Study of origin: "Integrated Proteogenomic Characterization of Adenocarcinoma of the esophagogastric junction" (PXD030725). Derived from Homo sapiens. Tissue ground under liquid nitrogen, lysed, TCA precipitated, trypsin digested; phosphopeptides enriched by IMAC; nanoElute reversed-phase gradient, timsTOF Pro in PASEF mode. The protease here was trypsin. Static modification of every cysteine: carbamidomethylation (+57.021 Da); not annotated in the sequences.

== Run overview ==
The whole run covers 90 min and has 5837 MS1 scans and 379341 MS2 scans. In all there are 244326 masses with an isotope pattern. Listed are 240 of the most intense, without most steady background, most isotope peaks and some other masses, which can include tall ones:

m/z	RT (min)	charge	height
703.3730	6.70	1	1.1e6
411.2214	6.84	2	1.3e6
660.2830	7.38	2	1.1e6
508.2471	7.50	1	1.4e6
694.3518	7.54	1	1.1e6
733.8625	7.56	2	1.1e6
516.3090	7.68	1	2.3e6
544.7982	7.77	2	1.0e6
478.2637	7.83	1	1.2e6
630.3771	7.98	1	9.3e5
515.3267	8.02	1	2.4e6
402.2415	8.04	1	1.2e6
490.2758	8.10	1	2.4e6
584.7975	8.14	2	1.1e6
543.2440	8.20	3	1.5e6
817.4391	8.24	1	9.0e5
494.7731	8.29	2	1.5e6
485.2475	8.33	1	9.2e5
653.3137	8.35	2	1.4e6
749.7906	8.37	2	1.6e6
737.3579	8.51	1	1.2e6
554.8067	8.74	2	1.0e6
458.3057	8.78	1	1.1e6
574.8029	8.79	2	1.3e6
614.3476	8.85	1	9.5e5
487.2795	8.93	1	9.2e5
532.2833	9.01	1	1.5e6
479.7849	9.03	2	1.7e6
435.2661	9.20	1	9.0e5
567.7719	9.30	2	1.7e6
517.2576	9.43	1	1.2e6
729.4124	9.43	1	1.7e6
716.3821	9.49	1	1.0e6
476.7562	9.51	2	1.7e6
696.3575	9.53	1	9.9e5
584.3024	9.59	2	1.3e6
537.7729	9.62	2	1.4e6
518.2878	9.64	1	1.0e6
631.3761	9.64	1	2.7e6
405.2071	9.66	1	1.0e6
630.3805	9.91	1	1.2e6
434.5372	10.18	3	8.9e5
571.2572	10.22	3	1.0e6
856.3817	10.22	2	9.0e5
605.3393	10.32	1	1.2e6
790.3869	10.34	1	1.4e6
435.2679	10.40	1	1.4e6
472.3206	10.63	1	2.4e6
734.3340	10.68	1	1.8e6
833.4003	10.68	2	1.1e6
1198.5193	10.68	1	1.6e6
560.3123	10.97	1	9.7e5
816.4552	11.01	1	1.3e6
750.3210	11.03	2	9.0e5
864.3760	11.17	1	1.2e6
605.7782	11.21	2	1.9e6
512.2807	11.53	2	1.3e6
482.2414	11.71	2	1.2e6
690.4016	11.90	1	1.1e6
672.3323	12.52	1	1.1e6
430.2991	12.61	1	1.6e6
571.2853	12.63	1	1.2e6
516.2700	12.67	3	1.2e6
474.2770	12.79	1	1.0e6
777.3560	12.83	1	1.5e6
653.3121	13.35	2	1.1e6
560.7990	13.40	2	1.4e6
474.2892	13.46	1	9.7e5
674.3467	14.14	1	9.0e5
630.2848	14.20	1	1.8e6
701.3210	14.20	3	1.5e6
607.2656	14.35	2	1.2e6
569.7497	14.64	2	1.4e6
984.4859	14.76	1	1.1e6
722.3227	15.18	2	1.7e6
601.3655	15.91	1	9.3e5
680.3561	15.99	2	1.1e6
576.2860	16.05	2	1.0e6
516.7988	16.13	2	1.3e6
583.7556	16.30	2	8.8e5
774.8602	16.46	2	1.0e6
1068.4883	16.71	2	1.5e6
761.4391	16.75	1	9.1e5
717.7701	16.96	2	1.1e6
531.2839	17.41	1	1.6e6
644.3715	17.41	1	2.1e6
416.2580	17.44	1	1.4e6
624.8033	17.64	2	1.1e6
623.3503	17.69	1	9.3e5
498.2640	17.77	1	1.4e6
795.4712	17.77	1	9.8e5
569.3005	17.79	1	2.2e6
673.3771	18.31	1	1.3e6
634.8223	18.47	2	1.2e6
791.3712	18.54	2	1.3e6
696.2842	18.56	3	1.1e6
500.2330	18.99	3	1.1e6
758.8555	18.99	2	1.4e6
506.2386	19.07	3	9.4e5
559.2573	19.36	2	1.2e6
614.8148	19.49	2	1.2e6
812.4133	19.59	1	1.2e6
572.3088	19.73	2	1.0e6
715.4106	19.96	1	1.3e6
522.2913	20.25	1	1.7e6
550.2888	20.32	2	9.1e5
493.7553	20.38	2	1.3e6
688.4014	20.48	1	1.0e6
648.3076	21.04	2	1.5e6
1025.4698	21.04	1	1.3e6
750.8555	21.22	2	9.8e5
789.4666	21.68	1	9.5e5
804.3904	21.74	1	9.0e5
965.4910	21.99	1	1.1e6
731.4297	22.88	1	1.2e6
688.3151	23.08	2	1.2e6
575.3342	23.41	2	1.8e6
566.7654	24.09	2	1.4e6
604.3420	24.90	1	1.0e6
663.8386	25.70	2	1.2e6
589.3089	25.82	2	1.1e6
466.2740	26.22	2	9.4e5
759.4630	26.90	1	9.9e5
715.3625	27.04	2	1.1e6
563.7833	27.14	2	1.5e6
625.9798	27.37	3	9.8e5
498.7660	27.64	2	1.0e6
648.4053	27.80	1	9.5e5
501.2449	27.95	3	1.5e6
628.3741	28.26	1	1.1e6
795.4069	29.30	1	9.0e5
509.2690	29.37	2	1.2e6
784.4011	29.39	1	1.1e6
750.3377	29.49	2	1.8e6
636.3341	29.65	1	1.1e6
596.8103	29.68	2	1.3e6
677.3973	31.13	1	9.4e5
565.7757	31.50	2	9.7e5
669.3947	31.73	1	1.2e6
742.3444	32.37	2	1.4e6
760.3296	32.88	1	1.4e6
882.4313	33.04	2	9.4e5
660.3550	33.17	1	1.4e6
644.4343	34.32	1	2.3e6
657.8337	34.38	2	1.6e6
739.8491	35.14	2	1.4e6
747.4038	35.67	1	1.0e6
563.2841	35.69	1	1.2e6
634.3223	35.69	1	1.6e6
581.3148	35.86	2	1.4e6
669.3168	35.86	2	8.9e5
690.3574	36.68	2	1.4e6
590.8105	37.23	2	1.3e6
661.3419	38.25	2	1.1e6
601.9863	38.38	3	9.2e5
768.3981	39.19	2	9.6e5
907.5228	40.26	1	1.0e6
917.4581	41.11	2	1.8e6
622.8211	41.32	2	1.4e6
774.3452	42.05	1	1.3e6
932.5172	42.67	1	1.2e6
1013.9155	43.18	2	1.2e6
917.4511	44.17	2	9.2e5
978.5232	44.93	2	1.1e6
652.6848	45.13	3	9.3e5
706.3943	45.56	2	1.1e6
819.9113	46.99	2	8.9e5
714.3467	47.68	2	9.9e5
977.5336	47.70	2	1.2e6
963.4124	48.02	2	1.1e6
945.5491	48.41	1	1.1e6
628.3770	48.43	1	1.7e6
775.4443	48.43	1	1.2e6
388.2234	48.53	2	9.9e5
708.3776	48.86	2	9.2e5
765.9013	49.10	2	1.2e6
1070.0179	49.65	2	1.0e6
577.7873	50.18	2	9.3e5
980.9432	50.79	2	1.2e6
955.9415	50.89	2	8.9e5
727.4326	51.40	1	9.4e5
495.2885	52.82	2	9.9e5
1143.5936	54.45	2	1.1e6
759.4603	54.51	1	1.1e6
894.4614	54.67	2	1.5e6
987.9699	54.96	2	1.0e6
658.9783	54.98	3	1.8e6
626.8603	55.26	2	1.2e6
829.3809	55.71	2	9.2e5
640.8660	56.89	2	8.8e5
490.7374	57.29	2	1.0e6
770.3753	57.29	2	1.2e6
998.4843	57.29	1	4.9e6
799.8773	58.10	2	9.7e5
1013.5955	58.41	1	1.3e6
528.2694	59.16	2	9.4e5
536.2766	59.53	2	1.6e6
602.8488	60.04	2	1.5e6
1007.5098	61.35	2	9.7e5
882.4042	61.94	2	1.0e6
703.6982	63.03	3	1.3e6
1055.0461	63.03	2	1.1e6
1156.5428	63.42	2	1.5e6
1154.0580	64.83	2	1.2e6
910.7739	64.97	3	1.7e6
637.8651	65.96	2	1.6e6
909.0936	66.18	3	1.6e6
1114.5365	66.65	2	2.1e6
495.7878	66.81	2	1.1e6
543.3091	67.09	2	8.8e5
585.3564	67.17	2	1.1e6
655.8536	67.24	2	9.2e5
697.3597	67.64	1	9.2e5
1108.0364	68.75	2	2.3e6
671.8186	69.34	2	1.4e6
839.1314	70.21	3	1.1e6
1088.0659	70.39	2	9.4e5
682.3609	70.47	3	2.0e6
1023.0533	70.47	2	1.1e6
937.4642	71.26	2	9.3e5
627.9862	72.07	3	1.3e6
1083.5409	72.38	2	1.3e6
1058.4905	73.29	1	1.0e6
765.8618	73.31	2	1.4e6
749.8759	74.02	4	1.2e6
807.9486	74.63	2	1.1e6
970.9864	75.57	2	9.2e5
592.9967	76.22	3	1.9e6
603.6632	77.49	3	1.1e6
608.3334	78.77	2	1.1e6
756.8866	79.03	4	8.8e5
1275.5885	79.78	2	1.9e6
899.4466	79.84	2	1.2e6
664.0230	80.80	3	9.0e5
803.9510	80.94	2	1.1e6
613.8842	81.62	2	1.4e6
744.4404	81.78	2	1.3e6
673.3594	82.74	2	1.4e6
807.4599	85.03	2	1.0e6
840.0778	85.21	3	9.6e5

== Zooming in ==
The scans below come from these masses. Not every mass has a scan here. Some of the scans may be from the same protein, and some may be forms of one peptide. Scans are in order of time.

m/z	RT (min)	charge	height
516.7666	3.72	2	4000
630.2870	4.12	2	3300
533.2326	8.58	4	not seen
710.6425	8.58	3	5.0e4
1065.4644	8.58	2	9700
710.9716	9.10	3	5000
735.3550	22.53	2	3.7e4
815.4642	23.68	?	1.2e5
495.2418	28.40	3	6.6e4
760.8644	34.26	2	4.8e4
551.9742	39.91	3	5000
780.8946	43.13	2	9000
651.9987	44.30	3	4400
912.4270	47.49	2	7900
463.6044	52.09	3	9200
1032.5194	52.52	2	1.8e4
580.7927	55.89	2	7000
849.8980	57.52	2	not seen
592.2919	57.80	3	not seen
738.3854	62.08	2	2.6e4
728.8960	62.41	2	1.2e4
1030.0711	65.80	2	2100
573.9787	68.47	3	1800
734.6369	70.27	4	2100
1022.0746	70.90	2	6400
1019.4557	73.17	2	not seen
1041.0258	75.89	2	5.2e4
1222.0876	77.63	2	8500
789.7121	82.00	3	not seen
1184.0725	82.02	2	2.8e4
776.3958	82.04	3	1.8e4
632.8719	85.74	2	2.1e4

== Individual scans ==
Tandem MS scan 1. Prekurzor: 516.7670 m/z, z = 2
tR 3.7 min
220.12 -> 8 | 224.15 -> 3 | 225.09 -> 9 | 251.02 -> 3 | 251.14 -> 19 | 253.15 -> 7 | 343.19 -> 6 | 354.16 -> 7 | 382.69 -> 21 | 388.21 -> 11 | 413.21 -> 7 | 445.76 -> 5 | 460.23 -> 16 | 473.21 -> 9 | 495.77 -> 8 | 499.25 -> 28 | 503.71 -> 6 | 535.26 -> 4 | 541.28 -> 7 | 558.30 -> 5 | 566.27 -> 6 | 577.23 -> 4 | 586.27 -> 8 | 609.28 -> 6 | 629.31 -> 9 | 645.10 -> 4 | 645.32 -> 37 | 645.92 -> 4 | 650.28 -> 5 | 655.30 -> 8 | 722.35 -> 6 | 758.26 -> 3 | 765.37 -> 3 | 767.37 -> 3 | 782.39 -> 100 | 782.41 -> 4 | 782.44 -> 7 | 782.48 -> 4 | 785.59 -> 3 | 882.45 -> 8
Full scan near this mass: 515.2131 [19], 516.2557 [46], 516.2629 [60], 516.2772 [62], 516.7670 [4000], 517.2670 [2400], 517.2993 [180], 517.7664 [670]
Proposed sequence: LHHSQSPAR
ID confidence: 99%
What each peak is: y7-H2O 2+ 382.69, b3 388.21, y4-NH3 413.21, y8 2+ 460.23, y5-NH3 541.28, y5 558.30, b5-NH3 586.27, y6 645.32, y7-NH3 765.37, y7 782.39

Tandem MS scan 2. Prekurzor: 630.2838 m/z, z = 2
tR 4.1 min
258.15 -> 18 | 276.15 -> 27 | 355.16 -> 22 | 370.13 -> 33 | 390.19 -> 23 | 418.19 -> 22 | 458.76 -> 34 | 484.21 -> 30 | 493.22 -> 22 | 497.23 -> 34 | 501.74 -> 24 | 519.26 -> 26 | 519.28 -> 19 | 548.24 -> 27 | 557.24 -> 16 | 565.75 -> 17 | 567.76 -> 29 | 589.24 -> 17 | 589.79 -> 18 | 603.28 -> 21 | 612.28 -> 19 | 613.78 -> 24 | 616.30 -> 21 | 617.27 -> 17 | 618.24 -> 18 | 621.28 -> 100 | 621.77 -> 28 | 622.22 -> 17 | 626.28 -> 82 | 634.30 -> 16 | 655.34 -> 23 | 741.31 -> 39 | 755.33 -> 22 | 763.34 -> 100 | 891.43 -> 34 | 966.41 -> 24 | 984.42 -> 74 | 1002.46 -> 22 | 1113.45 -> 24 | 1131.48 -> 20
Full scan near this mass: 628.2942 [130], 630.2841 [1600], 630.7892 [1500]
Proposed sequence: [Gln->pyro-Glu]-QQEKEDKDEK
ID confidence: 99%
What each peak is: y2 276.15, b8-NH3 2+ 484.21, b4 497.23, y8-H2O 2+ 501.74, y4 519.28, b9-H2O 2+ 548.24, b9 2+ 557.24, y5-H2O 616.30, y5-NH3 617.27, precursor-H2O 2+ 621.28, precursor-NH3 2+ 621.77, b5 626.28, y5 634.30, b6 741.31, y6 763.34, y7 891.43, b8-H2O 966.41, b8 984.42, y8-H2O 1002.46, b9 1113.45

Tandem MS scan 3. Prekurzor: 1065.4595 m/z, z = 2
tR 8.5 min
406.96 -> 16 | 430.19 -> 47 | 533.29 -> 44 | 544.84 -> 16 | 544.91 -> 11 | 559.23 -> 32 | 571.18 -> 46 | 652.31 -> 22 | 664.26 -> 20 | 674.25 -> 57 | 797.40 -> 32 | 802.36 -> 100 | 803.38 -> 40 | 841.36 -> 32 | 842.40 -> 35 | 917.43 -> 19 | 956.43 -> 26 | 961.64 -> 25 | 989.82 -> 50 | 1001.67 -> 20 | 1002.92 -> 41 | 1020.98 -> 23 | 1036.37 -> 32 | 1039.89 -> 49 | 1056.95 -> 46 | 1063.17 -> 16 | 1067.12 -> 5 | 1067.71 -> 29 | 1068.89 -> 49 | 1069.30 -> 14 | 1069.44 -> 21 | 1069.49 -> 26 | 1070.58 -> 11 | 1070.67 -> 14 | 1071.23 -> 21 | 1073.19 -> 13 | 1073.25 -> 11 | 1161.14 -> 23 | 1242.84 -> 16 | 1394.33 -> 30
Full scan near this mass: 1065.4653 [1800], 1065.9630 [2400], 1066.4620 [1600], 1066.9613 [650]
Proposed sequence: KGEDEDKGPPCGPVNCNEK
ID confidence: 90%
What each peak is: b4 430.19, b5 559.23, b6 674.25, b7 802.36, b8-H2O 841.36, y7-H2O 842.40, y8 917.43, b9 956.43, precursor-NH3 2+ 1056.95

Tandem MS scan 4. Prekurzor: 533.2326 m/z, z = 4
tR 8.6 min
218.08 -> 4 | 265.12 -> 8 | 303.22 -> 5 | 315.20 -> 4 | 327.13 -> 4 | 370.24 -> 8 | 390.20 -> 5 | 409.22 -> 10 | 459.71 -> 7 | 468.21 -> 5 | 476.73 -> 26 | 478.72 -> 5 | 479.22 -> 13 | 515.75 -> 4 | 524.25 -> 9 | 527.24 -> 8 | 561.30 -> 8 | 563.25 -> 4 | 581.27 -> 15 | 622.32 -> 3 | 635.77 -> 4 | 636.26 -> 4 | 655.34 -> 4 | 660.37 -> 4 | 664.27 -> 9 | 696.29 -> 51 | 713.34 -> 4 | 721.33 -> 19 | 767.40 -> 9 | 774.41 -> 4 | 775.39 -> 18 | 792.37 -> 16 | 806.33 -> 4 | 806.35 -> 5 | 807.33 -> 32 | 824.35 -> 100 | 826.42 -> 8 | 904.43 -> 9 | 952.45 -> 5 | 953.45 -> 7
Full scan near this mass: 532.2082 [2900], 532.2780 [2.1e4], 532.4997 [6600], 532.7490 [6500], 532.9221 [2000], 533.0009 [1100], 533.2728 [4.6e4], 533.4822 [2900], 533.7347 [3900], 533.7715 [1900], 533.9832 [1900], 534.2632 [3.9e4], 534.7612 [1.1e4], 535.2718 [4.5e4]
Proposed sequence: KGEDEDKGPPCGPVNCNEK
ID confidence: 90%
What each peak is: y3 390.20, b9 2+ 478.72, b10 2+ 527.24, b12 2+ 635.77, y5 664.27
Another precursor seems to contribute: LKQDGDSFR (2+, m/z 533.27): y3 409.22, y4 524.25, y5 581.27, y6 696.29, y7 824.35, y8 952.45

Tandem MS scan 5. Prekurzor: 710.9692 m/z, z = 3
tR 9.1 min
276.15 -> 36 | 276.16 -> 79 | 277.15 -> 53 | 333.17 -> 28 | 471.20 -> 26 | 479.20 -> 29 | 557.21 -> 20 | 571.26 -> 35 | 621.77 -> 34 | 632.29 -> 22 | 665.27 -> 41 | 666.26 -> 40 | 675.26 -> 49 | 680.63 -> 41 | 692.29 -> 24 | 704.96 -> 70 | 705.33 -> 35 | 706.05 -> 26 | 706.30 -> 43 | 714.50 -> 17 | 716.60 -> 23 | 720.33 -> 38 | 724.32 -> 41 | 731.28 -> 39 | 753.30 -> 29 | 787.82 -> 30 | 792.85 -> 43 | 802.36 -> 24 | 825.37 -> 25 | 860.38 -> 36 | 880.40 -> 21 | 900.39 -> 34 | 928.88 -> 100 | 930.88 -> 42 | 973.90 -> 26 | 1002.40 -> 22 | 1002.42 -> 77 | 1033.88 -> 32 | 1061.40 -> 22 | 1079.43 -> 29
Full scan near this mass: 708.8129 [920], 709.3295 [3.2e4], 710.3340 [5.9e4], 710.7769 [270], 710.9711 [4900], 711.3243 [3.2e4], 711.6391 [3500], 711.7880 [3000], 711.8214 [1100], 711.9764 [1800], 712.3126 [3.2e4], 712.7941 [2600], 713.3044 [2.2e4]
Proposed sequence: KGEDEDKGPPCGPVNCN[Deamidated]EK
ID confidence: 35%
What each peak is: y2 276.15, y5 665.27, precursor-H2O 3+ 704.96, y13-H2O 2+ 720.33, b7 802.36, y8-H2O 900.39, y9-NH3 1061.40

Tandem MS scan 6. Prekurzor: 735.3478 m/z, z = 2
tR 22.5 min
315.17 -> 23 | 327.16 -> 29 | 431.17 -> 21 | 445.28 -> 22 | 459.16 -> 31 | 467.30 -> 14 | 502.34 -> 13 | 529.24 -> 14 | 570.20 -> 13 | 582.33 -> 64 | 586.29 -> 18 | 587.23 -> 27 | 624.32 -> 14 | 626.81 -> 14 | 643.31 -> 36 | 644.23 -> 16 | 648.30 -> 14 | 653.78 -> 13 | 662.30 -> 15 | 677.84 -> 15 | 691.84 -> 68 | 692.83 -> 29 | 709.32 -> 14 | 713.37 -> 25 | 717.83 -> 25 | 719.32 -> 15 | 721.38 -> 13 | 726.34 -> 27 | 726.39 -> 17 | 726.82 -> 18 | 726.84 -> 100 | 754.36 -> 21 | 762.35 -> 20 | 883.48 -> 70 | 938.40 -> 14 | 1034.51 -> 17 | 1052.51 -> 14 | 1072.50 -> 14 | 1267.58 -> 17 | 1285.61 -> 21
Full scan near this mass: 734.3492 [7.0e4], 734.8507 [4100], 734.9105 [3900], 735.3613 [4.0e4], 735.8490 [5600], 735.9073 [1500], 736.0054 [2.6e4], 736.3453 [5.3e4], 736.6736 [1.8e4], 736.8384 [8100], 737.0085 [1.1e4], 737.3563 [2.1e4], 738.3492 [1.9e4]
Proposed sequence: SPNCQGLMHLQGK
ID confidence: 99%
What each peak is: y3-NH3 315.17, a4 431.17, y4 445.28, b4 459.16, b5-NH3 570.20, y5 582.33, y10 2+ 586.29, b5 587.23, y11 2+ 643.31, b6 644.23, b12-NH3 2+ 653.78, b12 2+ 662.30, y12 2+ 691.84, y6 713.37, precursor-H2O 2+ 726.34, precursor-NH3 2+ 726.84, y8 883.48, y11 1285.61

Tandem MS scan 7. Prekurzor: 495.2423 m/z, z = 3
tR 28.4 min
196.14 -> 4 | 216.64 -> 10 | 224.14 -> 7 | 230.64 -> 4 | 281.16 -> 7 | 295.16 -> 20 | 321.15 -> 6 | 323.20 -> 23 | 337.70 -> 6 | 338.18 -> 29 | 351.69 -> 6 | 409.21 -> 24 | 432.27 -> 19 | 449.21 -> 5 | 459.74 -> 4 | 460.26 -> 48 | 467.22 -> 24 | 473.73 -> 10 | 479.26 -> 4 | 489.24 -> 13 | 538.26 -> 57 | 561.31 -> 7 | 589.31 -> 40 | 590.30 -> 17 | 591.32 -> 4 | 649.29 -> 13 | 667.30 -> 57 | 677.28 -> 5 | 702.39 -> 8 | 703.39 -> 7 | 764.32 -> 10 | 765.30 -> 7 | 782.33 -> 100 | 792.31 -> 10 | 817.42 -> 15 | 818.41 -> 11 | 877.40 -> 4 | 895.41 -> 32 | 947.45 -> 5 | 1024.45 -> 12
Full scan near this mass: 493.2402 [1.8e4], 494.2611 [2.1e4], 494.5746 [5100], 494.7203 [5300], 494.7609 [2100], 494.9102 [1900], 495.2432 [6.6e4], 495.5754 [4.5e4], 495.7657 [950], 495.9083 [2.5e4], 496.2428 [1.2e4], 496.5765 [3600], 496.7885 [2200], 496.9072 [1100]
Proposed sequence: unknown

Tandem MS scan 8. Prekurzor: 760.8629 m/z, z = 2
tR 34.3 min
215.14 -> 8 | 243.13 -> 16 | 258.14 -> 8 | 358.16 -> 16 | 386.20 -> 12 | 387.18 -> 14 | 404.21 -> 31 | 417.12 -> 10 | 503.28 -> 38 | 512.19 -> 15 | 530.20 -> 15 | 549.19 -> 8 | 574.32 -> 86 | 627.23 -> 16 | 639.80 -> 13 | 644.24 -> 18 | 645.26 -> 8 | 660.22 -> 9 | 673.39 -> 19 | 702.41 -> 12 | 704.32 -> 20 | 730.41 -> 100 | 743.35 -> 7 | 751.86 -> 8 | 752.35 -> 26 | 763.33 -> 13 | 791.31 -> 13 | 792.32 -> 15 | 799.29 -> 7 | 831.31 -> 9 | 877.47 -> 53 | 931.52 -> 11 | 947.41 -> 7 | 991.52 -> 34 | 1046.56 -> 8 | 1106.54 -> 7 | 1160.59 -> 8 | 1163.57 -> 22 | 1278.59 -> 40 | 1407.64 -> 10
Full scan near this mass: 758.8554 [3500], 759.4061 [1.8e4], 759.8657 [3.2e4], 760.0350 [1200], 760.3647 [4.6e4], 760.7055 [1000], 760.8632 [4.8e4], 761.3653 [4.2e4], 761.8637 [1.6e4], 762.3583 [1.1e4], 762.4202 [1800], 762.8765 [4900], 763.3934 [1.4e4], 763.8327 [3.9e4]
Proposed sequence: IEDGN[Deamidated]NFGVAVQEK
ID confidence: 95%
What each peak is: a2 215.14, b2 243.13, y2-H2O 258.14, b3 358.16, y3-H2O 386.20, y3-NH3 387.18, y3 404.21, int EDGN[Deamidated] 417.12, y4 503.28, b5-H2O 512.19, b5 530.20, y5 574.32, b6-NH3 627.23, y12 2+ 639.80, b6 644.24, y6 673.39, y13 2+ 704.32, y7 730.41, precursor-H2O 2+ 751.86, precursor-NH3 2+ 752.35, a7 763.33, b7 791.31, b8-NH3 831.31, y8 877.47, b9 947.41, y9 991.52, y10 1106.54, y11 1163.57, y12 1278.59, y13 1407.64

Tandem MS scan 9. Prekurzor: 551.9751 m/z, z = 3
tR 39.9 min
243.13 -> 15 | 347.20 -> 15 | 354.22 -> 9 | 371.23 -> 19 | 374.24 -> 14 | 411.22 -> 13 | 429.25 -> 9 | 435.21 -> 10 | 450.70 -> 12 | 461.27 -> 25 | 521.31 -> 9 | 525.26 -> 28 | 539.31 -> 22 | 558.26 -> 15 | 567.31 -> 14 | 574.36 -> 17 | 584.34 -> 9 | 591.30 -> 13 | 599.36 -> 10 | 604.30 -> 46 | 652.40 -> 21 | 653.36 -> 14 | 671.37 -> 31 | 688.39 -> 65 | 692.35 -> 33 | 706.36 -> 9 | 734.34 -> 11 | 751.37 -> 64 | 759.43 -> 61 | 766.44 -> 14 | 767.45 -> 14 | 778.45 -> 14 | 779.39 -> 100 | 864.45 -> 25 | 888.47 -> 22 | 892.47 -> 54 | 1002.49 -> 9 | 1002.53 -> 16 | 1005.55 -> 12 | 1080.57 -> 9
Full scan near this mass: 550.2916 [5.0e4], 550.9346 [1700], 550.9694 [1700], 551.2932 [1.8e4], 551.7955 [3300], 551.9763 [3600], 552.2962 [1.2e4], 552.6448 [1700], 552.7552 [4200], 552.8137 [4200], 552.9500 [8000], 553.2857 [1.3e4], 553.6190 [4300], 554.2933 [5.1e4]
Proposed sequence: LKEPALNEANLSNLK
ID confidence: 99%
What each peak is: b3 371.23, y3 374.24, int EPAL 411.22, y4 461.27, b5-H2O 521.31, int PALNE 525.26, b5 539.31, y5 574.36, b6 652.40, y6-NH3 671.37, y6 688.39, y7 759.43, b7 766.44, y8 888.47, y9 1002.53, b10 1080.57

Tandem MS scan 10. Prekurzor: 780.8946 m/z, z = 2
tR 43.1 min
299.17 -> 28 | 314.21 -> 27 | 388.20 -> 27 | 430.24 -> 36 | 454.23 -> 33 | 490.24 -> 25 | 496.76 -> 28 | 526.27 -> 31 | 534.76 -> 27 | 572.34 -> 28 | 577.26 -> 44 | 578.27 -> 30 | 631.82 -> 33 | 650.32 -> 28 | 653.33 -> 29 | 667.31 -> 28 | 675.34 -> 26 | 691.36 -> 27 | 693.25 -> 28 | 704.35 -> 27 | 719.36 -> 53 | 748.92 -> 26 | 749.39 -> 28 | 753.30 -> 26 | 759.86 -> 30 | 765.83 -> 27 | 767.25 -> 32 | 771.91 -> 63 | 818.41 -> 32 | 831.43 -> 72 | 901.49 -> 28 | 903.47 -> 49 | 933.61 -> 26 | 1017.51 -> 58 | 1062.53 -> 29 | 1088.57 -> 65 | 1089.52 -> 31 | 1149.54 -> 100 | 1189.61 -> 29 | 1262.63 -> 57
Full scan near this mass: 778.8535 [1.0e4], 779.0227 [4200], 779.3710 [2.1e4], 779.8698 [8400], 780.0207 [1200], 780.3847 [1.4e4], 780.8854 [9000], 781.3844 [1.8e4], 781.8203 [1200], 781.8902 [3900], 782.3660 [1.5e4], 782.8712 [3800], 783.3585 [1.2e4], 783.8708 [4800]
Proposed sequence: LGQLSCALCNTPVK
ID confidence: 90%
What each peak is: b3 299.17, y11 2+ 631.82, y7 831.43, y9 1062.53, y10 1149.54, y11 1262.63

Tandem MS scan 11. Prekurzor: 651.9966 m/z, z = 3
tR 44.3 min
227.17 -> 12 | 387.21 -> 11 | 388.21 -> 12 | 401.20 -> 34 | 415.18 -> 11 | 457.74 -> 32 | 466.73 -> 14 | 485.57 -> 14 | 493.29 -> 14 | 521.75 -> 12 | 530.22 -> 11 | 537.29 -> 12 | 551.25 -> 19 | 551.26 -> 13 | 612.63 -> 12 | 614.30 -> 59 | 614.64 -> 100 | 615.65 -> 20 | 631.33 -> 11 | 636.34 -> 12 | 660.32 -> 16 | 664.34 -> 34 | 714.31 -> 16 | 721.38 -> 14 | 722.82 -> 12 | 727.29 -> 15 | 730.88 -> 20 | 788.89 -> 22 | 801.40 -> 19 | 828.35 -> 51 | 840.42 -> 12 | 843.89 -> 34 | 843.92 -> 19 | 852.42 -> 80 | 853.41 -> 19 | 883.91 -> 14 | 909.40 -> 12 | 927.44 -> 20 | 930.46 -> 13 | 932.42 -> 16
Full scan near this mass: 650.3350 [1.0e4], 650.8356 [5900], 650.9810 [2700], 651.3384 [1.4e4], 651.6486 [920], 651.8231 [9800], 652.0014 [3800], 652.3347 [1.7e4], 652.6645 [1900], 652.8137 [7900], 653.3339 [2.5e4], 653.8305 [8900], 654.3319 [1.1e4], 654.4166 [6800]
Proposed sequence: IHQDGIHILVNMN[Deamidated]GYTK
ID confidence: 85%
What each peak is: b7 2+ 401.20, b8 2+ 457.74, b5 551.26, y16 3+ 614.30, y16 3+ isotope 614.64, a6 636.34, b6 664.34, y6 714.31, y13 2+ 730.88, b7 801.40, y7 828.35, y15-NH3 2+ 843.92, y15 2+ 852.42, y8-H2O 909.40, y8 927.44

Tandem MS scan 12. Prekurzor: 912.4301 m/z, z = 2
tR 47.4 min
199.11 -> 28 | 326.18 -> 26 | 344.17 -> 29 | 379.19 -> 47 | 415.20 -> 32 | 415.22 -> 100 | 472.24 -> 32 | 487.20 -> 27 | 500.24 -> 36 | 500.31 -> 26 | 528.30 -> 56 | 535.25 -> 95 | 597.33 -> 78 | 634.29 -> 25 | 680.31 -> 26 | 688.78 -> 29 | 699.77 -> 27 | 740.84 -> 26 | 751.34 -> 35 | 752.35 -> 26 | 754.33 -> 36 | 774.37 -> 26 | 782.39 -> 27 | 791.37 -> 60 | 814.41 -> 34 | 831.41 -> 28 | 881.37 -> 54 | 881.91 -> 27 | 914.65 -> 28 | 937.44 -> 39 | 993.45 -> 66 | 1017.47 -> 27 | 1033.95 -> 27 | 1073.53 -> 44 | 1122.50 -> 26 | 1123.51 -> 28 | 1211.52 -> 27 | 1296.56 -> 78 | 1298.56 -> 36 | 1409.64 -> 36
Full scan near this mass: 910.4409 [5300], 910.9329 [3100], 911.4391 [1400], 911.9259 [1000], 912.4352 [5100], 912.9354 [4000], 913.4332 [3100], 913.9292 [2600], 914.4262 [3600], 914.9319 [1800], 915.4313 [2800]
Proposed sequence: EITALSSEIESEQEMK
ID confidence: 99%
What each peak is: b4 415.22, a5 500.31, b5 528.30, y4 535.25, b6-H2O 597.33, y13 2+ 740.84, y6 751.34, y14 2+ 791.37, b8 831.41, y8 993.45, b10 1073.53, y9 1122.50, y11 1296.56, y12 1409.64

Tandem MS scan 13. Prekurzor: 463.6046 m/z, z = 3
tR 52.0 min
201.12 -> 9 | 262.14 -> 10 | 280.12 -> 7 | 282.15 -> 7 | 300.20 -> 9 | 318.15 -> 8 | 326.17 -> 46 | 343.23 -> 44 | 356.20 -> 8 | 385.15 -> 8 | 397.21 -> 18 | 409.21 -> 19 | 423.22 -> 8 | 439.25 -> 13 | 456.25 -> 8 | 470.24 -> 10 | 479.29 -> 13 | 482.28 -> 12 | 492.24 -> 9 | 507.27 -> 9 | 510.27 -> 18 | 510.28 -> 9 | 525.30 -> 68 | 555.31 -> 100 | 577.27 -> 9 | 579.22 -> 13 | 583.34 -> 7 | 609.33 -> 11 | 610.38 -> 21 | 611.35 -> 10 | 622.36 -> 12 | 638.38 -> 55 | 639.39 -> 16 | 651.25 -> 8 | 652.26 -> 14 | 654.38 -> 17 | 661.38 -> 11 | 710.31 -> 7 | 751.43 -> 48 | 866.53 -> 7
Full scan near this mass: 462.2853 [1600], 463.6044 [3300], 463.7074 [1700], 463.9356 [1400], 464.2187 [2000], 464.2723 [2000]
Proposed sequence: KAPLDIPVPDPVK
ID confidence: 90%
What each peak is: int PLD 326.17, y3 343.23, int APLD 397.21, int PVPD 409.21, b5 525.30, y5 555.31, a6 610.38, b6 638.38, y6 654.38, y7 751.43

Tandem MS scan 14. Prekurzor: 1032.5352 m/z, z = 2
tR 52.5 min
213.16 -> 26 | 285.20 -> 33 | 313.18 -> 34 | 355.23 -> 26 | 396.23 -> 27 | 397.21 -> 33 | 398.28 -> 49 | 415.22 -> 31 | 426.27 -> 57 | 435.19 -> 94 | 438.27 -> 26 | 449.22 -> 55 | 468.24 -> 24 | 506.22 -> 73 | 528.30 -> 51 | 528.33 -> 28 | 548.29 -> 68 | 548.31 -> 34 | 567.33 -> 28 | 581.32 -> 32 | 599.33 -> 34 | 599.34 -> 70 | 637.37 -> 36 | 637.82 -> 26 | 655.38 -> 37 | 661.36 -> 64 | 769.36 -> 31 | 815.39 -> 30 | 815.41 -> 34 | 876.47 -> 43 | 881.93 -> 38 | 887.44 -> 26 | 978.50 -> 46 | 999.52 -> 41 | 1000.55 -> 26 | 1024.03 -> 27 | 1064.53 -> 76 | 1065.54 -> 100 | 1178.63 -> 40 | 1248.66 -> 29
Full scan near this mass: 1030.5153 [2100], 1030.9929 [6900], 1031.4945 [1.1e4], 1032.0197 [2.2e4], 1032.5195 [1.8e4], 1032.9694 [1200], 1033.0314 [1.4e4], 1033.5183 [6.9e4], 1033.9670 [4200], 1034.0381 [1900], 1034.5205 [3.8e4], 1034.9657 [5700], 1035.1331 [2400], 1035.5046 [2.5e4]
Proposed sequence: no reliable match
A peptide near this m/z would explain some peaks: VIAAATQCALSTSQLVACAK (2+, m/z 1032.03): b2 213.16, b4 355.23, y4 449.22, y5 548.29, b7 655.38, b8 815.41, y8 876.47, b10 999.52, y10 1064.53, y12 1248.66

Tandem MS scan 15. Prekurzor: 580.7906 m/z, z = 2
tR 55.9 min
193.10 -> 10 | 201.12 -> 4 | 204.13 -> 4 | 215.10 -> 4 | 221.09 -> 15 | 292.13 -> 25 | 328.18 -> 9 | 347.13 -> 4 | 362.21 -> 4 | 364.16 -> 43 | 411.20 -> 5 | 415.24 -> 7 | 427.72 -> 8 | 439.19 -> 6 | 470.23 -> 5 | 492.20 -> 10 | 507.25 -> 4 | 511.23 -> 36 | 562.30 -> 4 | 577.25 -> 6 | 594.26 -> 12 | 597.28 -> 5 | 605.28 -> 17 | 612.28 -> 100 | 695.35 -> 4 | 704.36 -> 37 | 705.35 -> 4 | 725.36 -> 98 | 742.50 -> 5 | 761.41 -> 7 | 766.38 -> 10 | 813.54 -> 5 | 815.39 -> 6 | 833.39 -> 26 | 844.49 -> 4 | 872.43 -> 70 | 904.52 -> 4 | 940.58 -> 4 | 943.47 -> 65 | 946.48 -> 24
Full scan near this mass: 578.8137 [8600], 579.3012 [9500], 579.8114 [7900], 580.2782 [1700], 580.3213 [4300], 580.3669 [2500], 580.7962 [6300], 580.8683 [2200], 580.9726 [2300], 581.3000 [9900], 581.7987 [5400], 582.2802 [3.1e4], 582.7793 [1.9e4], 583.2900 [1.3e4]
Proposed sequence: DVLEVLDDSR
ID confidence: 99%
What each peak is: b2 215.10, b3 328.18, y4 492.20, y5 605.28, y6 704.36, b7-H2O 766.38, y7-H2O 815.39, y7 833.39, y8 946.48

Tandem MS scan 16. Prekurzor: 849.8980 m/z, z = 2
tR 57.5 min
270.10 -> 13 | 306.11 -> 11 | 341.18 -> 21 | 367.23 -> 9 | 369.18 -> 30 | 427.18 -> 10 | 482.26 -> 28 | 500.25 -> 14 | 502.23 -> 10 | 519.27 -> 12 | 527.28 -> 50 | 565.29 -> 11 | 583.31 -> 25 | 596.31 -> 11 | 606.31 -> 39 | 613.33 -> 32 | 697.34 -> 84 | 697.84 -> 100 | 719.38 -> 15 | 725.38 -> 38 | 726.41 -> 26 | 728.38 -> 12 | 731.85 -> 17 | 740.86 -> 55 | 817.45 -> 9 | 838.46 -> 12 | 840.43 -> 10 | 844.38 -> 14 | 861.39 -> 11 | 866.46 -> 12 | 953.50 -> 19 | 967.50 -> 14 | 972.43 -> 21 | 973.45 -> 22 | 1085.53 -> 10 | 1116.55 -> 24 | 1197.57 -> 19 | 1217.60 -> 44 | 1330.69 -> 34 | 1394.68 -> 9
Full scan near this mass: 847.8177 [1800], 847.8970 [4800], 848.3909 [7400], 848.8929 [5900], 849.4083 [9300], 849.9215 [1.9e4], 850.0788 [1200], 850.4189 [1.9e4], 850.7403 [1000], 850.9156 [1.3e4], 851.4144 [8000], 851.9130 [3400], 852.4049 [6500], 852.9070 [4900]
Proposed sequence: SMSPVDDTFISGSLDK
ID confidence: 99%
What each peak is: b3 306.11, b5 502.23, y5 519.27, y6 606.31, y13 2+ 697.34, y13 2+ isotope 697.84, y7 719.38, y14-H2O 2+ 731.85, y14 2+ 740.86, y8 866.46, y9 967.50, y11 1197.57

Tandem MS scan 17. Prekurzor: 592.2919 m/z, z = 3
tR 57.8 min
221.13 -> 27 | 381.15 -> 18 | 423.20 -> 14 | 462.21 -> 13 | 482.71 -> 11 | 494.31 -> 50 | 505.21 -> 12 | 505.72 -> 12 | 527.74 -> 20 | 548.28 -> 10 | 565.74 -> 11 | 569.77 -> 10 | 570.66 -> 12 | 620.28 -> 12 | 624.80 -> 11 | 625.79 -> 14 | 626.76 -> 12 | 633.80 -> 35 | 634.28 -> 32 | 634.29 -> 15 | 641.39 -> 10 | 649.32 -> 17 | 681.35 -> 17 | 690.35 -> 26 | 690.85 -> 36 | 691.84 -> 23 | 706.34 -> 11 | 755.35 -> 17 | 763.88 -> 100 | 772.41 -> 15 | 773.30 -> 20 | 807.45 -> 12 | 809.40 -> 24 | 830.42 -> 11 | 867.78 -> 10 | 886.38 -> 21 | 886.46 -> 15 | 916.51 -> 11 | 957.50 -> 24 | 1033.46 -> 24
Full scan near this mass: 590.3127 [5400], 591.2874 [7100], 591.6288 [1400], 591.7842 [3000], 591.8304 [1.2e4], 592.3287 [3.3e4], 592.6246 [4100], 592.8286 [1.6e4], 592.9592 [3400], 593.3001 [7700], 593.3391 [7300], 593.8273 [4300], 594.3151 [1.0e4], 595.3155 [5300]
Proposed sequence: TFFIGDHANMFPHLK
ID confidence: 99%
What each peak is: a2 221.13, int GDHA 381.15, int IGDH 423.20, y4 494.31, b5-H2O 548.28, y11-H2O 2+ 624.80, y11 2+ 633.80, y5 641.39, y12-H2O 2+ 681.35, y12 2+ 690.35, y12 2+ isotope 690.85, y13 2+ 763.88, y6 772.41, y7 886.46, y8 957.50

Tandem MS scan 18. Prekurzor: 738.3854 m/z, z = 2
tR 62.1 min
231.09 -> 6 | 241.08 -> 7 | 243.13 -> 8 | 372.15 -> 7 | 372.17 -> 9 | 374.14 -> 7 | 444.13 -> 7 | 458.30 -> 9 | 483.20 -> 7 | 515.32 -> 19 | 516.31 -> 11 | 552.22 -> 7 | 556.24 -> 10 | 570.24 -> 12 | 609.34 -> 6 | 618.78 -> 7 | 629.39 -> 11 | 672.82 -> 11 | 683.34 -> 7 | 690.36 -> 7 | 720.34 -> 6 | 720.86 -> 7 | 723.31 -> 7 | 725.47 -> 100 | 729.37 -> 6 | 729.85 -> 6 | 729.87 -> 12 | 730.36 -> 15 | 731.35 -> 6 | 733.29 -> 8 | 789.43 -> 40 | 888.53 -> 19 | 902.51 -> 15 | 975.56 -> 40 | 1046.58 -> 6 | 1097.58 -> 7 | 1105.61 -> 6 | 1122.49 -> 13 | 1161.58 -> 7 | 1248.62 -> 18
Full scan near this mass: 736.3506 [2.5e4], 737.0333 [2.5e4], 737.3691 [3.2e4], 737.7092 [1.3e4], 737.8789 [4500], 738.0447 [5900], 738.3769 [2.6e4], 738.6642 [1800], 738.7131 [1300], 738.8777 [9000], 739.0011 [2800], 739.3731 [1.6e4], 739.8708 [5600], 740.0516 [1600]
Proposed sequence: EELESYPLGAIVR
ID confidence: 99%
What each peak is: a2 231.09, b2-H2O 241.08, b3 372.17, y4 458.30, b4-H2O 483.20, y5 515.32, b5-H2O 570.24, y11 2+ 609.34, y7 725.47, precursor-H2O 2+ 729.37, precursor-NH3 2+ 729.87, b6-H2O 733.29, y8 888.53, y9 975.56

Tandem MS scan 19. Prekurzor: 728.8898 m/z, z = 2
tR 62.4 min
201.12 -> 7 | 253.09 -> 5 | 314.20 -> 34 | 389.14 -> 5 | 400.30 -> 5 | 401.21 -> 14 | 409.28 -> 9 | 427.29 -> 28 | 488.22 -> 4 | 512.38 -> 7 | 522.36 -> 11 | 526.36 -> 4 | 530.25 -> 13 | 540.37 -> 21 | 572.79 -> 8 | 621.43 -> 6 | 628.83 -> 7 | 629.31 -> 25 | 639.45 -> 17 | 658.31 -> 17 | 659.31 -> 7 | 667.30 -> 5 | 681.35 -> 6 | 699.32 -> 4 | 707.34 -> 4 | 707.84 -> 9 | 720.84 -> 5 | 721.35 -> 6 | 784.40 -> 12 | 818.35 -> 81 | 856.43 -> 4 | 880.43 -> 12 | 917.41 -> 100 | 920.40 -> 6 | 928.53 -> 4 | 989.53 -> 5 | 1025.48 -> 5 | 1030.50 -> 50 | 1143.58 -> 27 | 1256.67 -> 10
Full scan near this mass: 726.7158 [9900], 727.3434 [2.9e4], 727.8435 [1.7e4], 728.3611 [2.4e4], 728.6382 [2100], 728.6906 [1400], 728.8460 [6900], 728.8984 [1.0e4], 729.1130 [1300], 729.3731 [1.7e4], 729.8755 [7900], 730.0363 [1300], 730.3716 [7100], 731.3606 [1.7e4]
Proposed sequence: SLLLLVCQEPER
ID confidence: 99%
What each peak is: b2 201.12, b3 314.20, y3 401.21, b4-H2O 409.28, b4 427.29, a5 512.38, b5-H2O 522.36, y4 530.25, b5 540.37, b6-H2O 621.43, y10 2+ 628.83, b6 639.45, y5 658.31, y6 818.35, y7 917.41, y8 1030.50, y9 1143.58, y10 1256.67

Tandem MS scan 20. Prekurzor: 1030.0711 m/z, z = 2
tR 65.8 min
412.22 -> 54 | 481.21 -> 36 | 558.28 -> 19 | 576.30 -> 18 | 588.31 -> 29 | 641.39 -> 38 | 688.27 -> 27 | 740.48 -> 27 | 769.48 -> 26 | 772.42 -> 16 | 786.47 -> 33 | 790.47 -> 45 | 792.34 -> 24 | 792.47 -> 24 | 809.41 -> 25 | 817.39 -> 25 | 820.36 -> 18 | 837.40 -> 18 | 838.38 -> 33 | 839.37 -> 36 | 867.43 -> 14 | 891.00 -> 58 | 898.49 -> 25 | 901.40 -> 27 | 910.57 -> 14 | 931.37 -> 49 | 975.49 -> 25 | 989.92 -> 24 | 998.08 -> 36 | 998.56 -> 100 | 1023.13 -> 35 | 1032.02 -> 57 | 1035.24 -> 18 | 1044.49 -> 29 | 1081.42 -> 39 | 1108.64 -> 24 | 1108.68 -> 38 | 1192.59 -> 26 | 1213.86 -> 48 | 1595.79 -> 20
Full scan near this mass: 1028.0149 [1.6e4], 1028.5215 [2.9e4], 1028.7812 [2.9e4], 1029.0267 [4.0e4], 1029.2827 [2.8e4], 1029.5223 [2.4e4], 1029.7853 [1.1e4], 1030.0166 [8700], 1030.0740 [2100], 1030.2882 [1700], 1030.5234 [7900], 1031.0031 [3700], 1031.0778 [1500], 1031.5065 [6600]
Proposed sequence: M[Oxidation]SVFQTQLPTLGVGALKPR
ID confidence: 90%
What each peak is: b4 481.21, y7 740.48, b7-H2O 820.36, b7 838.38, y9 910.57, precursor-CH4SO 2+ 998.08, y11 1108.68

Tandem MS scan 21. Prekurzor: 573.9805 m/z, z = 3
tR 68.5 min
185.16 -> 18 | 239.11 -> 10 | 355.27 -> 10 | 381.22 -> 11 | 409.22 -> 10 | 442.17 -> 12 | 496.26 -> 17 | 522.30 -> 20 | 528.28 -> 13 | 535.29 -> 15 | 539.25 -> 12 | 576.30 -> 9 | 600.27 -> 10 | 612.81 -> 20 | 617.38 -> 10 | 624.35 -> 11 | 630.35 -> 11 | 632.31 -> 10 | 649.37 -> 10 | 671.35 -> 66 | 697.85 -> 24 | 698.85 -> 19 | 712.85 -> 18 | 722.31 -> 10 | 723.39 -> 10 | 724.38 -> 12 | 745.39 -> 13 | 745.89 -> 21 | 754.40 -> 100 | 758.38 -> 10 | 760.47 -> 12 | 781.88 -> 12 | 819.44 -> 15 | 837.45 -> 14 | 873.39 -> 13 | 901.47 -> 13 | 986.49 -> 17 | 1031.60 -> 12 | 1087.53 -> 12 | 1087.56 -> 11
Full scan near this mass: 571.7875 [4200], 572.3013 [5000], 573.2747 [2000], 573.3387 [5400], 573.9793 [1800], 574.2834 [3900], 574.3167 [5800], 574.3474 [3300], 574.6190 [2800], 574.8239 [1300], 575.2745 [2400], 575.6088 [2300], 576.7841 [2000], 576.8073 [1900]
Proposed sequence: LVLGLHTLDSPGLTFH
ID confidence: 99%
What each peak is: a2 185.16, int HT 239.11, y11 2+ 612.81, y6 671.35, y13 2+ 697.85, y14-H2O 2+ 745.39, y14-H2O 2+ isotope 745.89, y14 2+ 754.40, y7 758.38, y8 873.39, y9 986.49, y10 1087.53

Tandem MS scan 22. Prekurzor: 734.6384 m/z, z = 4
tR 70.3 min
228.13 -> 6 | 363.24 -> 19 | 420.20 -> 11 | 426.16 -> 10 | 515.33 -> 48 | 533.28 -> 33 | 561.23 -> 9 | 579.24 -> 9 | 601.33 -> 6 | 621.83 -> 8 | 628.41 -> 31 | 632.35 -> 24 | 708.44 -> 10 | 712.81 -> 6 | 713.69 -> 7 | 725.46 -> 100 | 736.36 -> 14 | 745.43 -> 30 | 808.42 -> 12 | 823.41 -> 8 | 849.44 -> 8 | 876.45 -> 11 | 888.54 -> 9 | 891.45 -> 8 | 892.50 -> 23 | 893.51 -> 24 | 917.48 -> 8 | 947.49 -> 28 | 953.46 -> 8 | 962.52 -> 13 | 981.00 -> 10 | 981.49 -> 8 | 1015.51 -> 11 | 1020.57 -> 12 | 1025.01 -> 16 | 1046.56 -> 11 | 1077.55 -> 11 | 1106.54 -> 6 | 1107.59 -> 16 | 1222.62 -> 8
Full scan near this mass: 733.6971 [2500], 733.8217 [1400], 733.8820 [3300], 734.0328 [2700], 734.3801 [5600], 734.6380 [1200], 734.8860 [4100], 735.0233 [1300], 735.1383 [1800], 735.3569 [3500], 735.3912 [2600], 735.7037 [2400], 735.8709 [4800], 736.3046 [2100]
Compared with scan 18, this peptide measures about 1459.77 Da heavier. The peaks in common include scan 18's y5, y7 and y8.
Proposed sequence: VSPDHVTLLDPASKEELESYPLGAIVR
ID confidence: 90%
What each peak is: y7 2+ 363.24, y5 515.33, y6 628.41, y7-NH3 708.44, y7 725.46, b7 736.36, b8 849.44, y8 888.54, b9 962.52, b18 2+ 981.00, b19-H2O 2+ 1015.51, b10 1077.55

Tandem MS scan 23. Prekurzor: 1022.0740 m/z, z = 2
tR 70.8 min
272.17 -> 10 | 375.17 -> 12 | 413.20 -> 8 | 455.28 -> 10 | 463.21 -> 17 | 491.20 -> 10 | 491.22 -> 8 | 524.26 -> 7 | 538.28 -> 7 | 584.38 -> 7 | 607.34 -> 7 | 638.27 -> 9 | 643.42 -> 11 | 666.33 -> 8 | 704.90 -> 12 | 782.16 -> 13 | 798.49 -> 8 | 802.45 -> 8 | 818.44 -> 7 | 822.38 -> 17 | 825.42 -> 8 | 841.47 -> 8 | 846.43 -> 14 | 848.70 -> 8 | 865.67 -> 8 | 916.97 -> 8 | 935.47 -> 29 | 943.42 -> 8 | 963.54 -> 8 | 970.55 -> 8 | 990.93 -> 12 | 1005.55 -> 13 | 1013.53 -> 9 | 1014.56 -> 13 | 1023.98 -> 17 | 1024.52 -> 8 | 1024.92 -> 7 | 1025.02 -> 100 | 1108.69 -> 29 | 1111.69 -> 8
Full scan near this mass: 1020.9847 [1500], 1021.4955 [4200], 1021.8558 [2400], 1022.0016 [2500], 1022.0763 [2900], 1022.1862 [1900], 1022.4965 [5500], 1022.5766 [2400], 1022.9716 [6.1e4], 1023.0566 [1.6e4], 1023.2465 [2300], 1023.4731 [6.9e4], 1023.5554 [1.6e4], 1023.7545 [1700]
Proposed sequence: MSVFQTQLPTLGVGALKPR
ID confidence: 60%
What each peak is: y5 584.38, b7 822.38, b8 935.47, y11 1108.69

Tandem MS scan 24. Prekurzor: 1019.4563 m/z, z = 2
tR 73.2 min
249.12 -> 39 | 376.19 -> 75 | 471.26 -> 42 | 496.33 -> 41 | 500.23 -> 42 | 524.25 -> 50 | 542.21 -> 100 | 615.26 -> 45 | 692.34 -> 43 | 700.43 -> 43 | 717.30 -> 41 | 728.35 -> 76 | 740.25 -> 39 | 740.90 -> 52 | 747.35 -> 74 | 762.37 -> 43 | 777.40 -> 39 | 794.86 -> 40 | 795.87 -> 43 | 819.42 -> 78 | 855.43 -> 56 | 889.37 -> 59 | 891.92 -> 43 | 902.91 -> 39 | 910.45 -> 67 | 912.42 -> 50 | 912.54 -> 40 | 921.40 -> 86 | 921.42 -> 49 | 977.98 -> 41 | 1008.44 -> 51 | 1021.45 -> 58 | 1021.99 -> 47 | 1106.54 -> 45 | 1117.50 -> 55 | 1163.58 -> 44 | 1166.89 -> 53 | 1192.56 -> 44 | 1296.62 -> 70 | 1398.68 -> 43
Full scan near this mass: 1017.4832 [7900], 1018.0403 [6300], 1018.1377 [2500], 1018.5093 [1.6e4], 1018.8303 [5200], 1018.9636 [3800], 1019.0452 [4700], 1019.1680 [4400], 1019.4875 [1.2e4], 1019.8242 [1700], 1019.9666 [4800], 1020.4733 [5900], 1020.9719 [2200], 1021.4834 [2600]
Proposed sequence: FEVFCYALSPDDGTNFR
ID confidence: 90%
What each peak is: a2 249.12, y8 921.40, y9 1008.44, b9 1117.50, y11 1192.56

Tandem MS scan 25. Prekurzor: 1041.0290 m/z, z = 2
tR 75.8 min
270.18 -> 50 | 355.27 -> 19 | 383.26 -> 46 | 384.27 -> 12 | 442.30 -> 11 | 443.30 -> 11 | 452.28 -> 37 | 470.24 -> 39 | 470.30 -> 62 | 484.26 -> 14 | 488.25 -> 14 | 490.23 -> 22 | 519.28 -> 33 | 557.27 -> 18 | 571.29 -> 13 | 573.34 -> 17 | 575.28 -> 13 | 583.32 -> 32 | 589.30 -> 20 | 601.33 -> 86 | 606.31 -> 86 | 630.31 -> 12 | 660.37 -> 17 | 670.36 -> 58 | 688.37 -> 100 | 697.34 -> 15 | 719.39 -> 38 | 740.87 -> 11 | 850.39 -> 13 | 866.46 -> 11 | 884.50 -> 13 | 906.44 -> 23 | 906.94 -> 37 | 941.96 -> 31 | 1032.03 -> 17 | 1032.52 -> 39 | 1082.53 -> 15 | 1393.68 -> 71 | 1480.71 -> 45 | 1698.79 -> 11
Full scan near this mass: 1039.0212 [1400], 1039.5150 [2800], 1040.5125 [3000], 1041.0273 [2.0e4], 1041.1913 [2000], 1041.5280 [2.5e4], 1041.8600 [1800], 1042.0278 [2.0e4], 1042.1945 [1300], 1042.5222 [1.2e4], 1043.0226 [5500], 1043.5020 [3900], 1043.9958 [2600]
Relative to scan 16, the neutral mass is about 382.26 Da heavier. Recurring here: scan 16's y5, y6, y7, y8, y13 2+ and y14 2+. Moved by the same mass: that scan's b3 to 688.37 (b7 here), b5 to 884.50 (b9 here).
Proposed sequence: VVALSMSPVDDTFISGSLDK
ID confidence: 99%
What each peak is: b3 270.18, a4 355.27, b4 383.26, a5 442.30, b5-H2O 452.28, b5 470.30, y5 519.28, a6 573.34, b6-H2O 583.32, b6 601.33, y6 606.31, a7 660.37, b7-H2O 670.36, b7 688.37, y13 2+ 697.34, y7 719.39, y14 2+ 740.87, y8 866.46, b9 884.50, y17 2+ 906.44, y17 2+ isotope 906.94, y18 2+ 941.96, precursor-H2O 2+ 1032.03, precursor-NH3 2+ 1032.52, y10 1082.53, y13 1393.68, y14 1480.71, y16 1698.79

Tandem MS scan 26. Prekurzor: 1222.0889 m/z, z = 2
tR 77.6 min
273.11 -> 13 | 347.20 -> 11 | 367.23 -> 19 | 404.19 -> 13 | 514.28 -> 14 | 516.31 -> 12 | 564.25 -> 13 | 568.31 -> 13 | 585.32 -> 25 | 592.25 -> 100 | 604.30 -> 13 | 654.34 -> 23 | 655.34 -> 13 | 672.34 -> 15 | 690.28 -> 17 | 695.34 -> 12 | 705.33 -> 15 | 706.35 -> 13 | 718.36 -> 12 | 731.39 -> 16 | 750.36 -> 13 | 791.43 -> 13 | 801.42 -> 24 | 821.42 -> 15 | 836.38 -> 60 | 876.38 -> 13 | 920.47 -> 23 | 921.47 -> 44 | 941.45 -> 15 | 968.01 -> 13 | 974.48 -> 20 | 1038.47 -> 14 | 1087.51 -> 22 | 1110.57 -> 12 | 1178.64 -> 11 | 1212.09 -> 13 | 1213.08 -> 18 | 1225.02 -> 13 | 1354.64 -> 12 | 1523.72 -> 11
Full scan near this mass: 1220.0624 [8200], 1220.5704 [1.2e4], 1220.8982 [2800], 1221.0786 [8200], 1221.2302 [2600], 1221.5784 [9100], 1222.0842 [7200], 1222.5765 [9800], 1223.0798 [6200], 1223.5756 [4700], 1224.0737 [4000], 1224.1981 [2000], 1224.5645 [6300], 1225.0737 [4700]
Proposed sequence: AVTLEASFTPDSQFIMIGSEDGK
ID confidence: 90%
What each peak is: b4-H2O 367.23, b5 514.28, b6 585.32, y6 592.25, b7-H2O 654.34, b7 672.34, y7 705.33, b8-H2O 801.42, y8 836.38, b9 920.47, precursor-H2O 2+ 1213.08, y14 1523.72

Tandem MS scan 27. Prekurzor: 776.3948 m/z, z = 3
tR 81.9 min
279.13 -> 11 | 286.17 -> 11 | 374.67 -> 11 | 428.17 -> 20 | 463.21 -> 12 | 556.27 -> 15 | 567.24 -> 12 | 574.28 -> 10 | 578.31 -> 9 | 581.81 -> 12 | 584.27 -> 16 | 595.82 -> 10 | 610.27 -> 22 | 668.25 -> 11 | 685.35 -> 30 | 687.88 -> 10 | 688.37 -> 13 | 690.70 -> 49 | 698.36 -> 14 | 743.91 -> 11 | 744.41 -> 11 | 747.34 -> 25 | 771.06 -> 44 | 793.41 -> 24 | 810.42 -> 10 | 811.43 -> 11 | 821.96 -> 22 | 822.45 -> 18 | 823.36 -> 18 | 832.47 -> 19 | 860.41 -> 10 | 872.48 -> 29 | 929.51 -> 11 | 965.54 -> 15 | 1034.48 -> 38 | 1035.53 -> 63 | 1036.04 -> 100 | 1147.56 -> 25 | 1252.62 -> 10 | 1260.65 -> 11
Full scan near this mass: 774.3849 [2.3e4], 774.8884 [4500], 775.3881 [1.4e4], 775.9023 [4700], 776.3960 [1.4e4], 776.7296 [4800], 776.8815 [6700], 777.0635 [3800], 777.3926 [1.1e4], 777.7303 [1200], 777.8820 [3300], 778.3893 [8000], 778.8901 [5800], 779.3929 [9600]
Proposed sequence: QEPDNTGVLLLLSSIHFQCR
ID confidence: 99%
What each peak is: int PDNT 428.17, y3 463.21, y9 2+ 574.28, int PDNTGV 584.27, y4 610.27, b6-NH3 668.25, y18 3+ 690.70, y12 2+ 743.91, y12 2+ isotope 744.41, y5 747.34, y14 2+ 821.96, b8-H2O 823.36, y6 860.41, y15 2+ 872.48, y16 2+ 929.51, y8 1034.48, y18 2+ 1035.53, y18 2+ isotope 1036.04, y9 1147.56, y10 1260.65

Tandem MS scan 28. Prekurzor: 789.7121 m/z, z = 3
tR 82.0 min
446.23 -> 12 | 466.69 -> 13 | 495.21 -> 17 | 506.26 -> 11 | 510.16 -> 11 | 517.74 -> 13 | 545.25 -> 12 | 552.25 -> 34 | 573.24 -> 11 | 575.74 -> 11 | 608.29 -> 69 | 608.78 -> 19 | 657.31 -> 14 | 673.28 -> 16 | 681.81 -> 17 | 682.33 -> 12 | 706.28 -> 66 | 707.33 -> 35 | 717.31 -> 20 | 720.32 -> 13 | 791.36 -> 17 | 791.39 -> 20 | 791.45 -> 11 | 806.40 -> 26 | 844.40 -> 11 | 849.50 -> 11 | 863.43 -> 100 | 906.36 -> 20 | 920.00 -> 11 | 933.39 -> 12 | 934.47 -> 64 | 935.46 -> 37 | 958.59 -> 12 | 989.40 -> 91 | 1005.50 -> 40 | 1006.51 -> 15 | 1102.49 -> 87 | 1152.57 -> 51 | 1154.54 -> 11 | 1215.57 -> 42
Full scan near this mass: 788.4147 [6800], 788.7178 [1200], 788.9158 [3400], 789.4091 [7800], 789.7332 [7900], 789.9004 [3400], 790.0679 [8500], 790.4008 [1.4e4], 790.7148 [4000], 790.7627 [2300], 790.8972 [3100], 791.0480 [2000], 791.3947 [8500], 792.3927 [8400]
Proposed sequence: PVCSFDPEGLIFAAGVNSEMVK
ID confidence: 90%
What each peak is: y4 506.26, int CSFD 510.16, b5-H2O 573.24, b6 706.28, y6 707.33, y7 806.40, y8 863.43, y9 934.47, b9 989.40, y10 1005.50, b10 1102.49, y11 1152.57, b11 1215.57

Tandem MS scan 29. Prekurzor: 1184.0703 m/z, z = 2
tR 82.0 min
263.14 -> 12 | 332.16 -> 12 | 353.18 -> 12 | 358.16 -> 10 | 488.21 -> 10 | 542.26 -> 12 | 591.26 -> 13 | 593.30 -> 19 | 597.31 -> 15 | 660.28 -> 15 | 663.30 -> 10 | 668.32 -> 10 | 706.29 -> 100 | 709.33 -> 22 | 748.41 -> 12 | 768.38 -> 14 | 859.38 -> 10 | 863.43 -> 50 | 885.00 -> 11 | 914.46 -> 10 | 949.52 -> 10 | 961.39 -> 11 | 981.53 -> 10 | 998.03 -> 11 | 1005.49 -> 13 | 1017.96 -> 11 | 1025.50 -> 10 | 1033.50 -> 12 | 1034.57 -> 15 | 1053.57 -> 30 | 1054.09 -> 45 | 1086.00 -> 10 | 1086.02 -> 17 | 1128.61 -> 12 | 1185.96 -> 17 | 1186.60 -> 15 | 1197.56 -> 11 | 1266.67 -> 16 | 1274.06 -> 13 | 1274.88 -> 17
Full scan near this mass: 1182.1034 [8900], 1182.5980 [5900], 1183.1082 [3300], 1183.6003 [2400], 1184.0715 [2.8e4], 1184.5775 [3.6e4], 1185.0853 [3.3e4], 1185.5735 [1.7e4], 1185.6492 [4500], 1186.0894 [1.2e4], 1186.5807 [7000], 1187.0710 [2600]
The same neutral mass as scan 28, at another charge and at about the same time. Shared peaks include scan 28's b6, y8 and y10.
Proposed sequence: PVCSFDPEGLIFAAGVNSEMVK
ID confidence: 80%
What each peak is: b5 591.26, y5 593.30, b6 706.29, y8 863.43, y10 1005.49, y20 2+ 1086.02, b11-H2O 1197.56

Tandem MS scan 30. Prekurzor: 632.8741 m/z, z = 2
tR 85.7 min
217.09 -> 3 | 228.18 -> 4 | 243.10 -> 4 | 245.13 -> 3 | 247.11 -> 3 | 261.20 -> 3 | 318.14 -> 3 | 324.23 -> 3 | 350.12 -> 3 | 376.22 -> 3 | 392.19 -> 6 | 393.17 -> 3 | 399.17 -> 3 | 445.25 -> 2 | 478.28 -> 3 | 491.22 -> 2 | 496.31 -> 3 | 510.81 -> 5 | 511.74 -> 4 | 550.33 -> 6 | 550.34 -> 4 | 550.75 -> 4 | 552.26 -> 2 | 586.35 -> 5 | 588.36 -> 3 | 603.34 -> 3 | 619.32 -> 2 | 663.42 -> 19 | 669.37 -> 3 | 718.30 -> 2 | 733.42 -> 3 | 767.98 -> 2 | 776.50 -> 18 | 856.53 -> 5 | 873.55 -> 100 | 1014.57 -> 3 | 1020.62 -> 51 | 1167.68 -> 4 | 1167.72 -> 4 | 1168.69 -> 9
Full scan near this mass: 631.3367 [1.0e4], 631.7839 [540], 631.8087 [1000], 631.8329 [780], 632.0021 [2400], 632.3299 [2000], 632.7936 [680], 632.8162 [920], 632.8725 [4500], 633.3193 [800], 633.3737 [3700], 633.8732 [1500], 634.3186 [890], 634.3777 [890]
Proposed sequence: PFFPILYVIR
ID confidence: 99%
What each peak is: b2 245.13, int LYV 376.22, b3 392.19, y8 2+ 510.81, y4 550.33, y5 663.42, y6 776.50, y7-NH3 856.53, y7 873.55, y8 1020.62, y9 1167.68

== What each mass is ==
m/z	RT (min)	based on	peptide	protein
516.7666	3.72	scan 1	LHHSQSPAR	EPS8L1
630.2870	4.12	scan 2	[Gln->pyro-Glu]-QQEKEDKDEK	PSME1
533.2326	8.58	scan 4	KGEDEDKGPPCGPVNCNEK	PSME1
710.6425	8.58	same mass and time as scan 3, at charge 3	KGEDEDKGPPCGPVNCNEK	PSME1
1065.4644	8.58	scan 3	KGEDEDKGPPCGPVNCNEK	PSME1
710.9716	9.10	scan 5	KGEDEDKGPPCGPVNCN[Deamidated]EK (only a guess)	PSME1, if the peptide is right
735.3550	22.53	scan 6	SPNCQGLMHLQGK	WDR82
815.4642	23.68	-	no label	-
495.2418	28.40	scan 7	no label	-
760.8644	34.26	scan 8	IEDGN[Deamidated]NFGVAVQEK	PSME1
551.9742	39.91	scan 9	LKEPALNEANLSNLK	PSME1
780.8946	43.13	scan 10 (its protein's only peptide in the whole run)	LGQLSCALCNTPVK	ZNF830 (rests on one peptide)
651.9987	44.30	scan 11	IHQDGIHILVNMN[Deamidated]GYTK	OGT
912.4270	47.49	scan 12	EITALSSEIESEQEMK	BTN3A2
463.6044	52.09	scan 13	KAPLDIPVPDPVK	PSME1
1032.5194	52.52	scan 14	no label	-
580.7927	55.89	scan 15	DVLEVLDDSR	EPS8L1
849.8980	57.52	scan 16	SMSPVDDTFISGSLDK	WDR82
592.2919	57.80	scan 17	TFFIGDHANMFPHLK	OGT
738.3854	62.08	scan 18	EELESYPLGAIVR	EPS8L1
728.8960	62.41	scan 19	SLLLLVCQEPER	EPS8L1
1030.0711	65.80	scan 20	M[Oxidation]SVFQTQLPTLGVGALKPR	SEC24A
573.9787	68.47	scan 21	LVLGLHTLDSPGLTFH	GZMM
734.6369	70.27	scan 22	VSPDHVTLLDPASKEELESYPLGAIVR	EPS8L1
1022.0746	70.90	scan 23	MSVFQTQLPTLGVGALKPR (uncertain)	SEC24A, if the peptide is right
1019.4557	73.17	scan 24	FEVFCYALSPDDGTNFR	OGT
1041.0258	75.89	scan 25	VVALSMSPVDDTFISGSLDK	WDR82
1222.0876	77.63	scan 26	AVTLEASFTPDSQFIMIGSEDGK	WDR82
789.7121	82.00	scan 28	PVCSFDPEGLIFAAGVNSEMVK	WDR82
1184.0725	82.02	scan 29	PVCSFDPEGLIFAAGVNSEMVK (uncertain)	WDR82, if the peptide is right
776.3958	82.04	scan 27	QEPDNTGVLLLLSSIHFQCR	OGT
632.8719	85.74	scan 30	PFFPILYVIR	SEC24A

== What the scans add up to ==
- Scans 1, 15, 18, 19 and 22: 5 peptides of Epidermal growth factor receptor kinase substrate 8-like protein 1 (EPS8L1, Q8TE68). These scans cover residues 80-106, 118-129, 503-512 and 540-548 of its 723 residues.
- Scans 2, 3, 4, 8, 9 and 13: 5 peptides of Proteasome activator complex subunit 1 (PSME1, Q06323). These scans cover residues 44-70, 80-89, 91-109 and 142-155 of its 249 residues. Scan 5 may belong here too.
- Scans 6, 16, 25, 26 and 28: 5 peptides of WD repeat-containing protein 82 (WDR82, Q6UXN9). These scans cover residues 110-129, 138-172 and 240-262 of its 313 residues. Scan 29 may belong here too.
- Scans 11, 17, 24 and 27: 4 peptides of UDP-N-acetylglucosamine--peptide N-acetylglucosaminyltransferase 110 kDa subunit (OGT, O15294). These scans cover residues 50-69, 586-602, 628-644 and 702-716 of its 1046 residues.
- Scans 20 and 30: 2 peptides of Protein transport protein Sec24A (SEC24A, O95486). These scans cover residues 634-652 and 1047-1056 of its 1093 residues. Scan 23 may belong here too.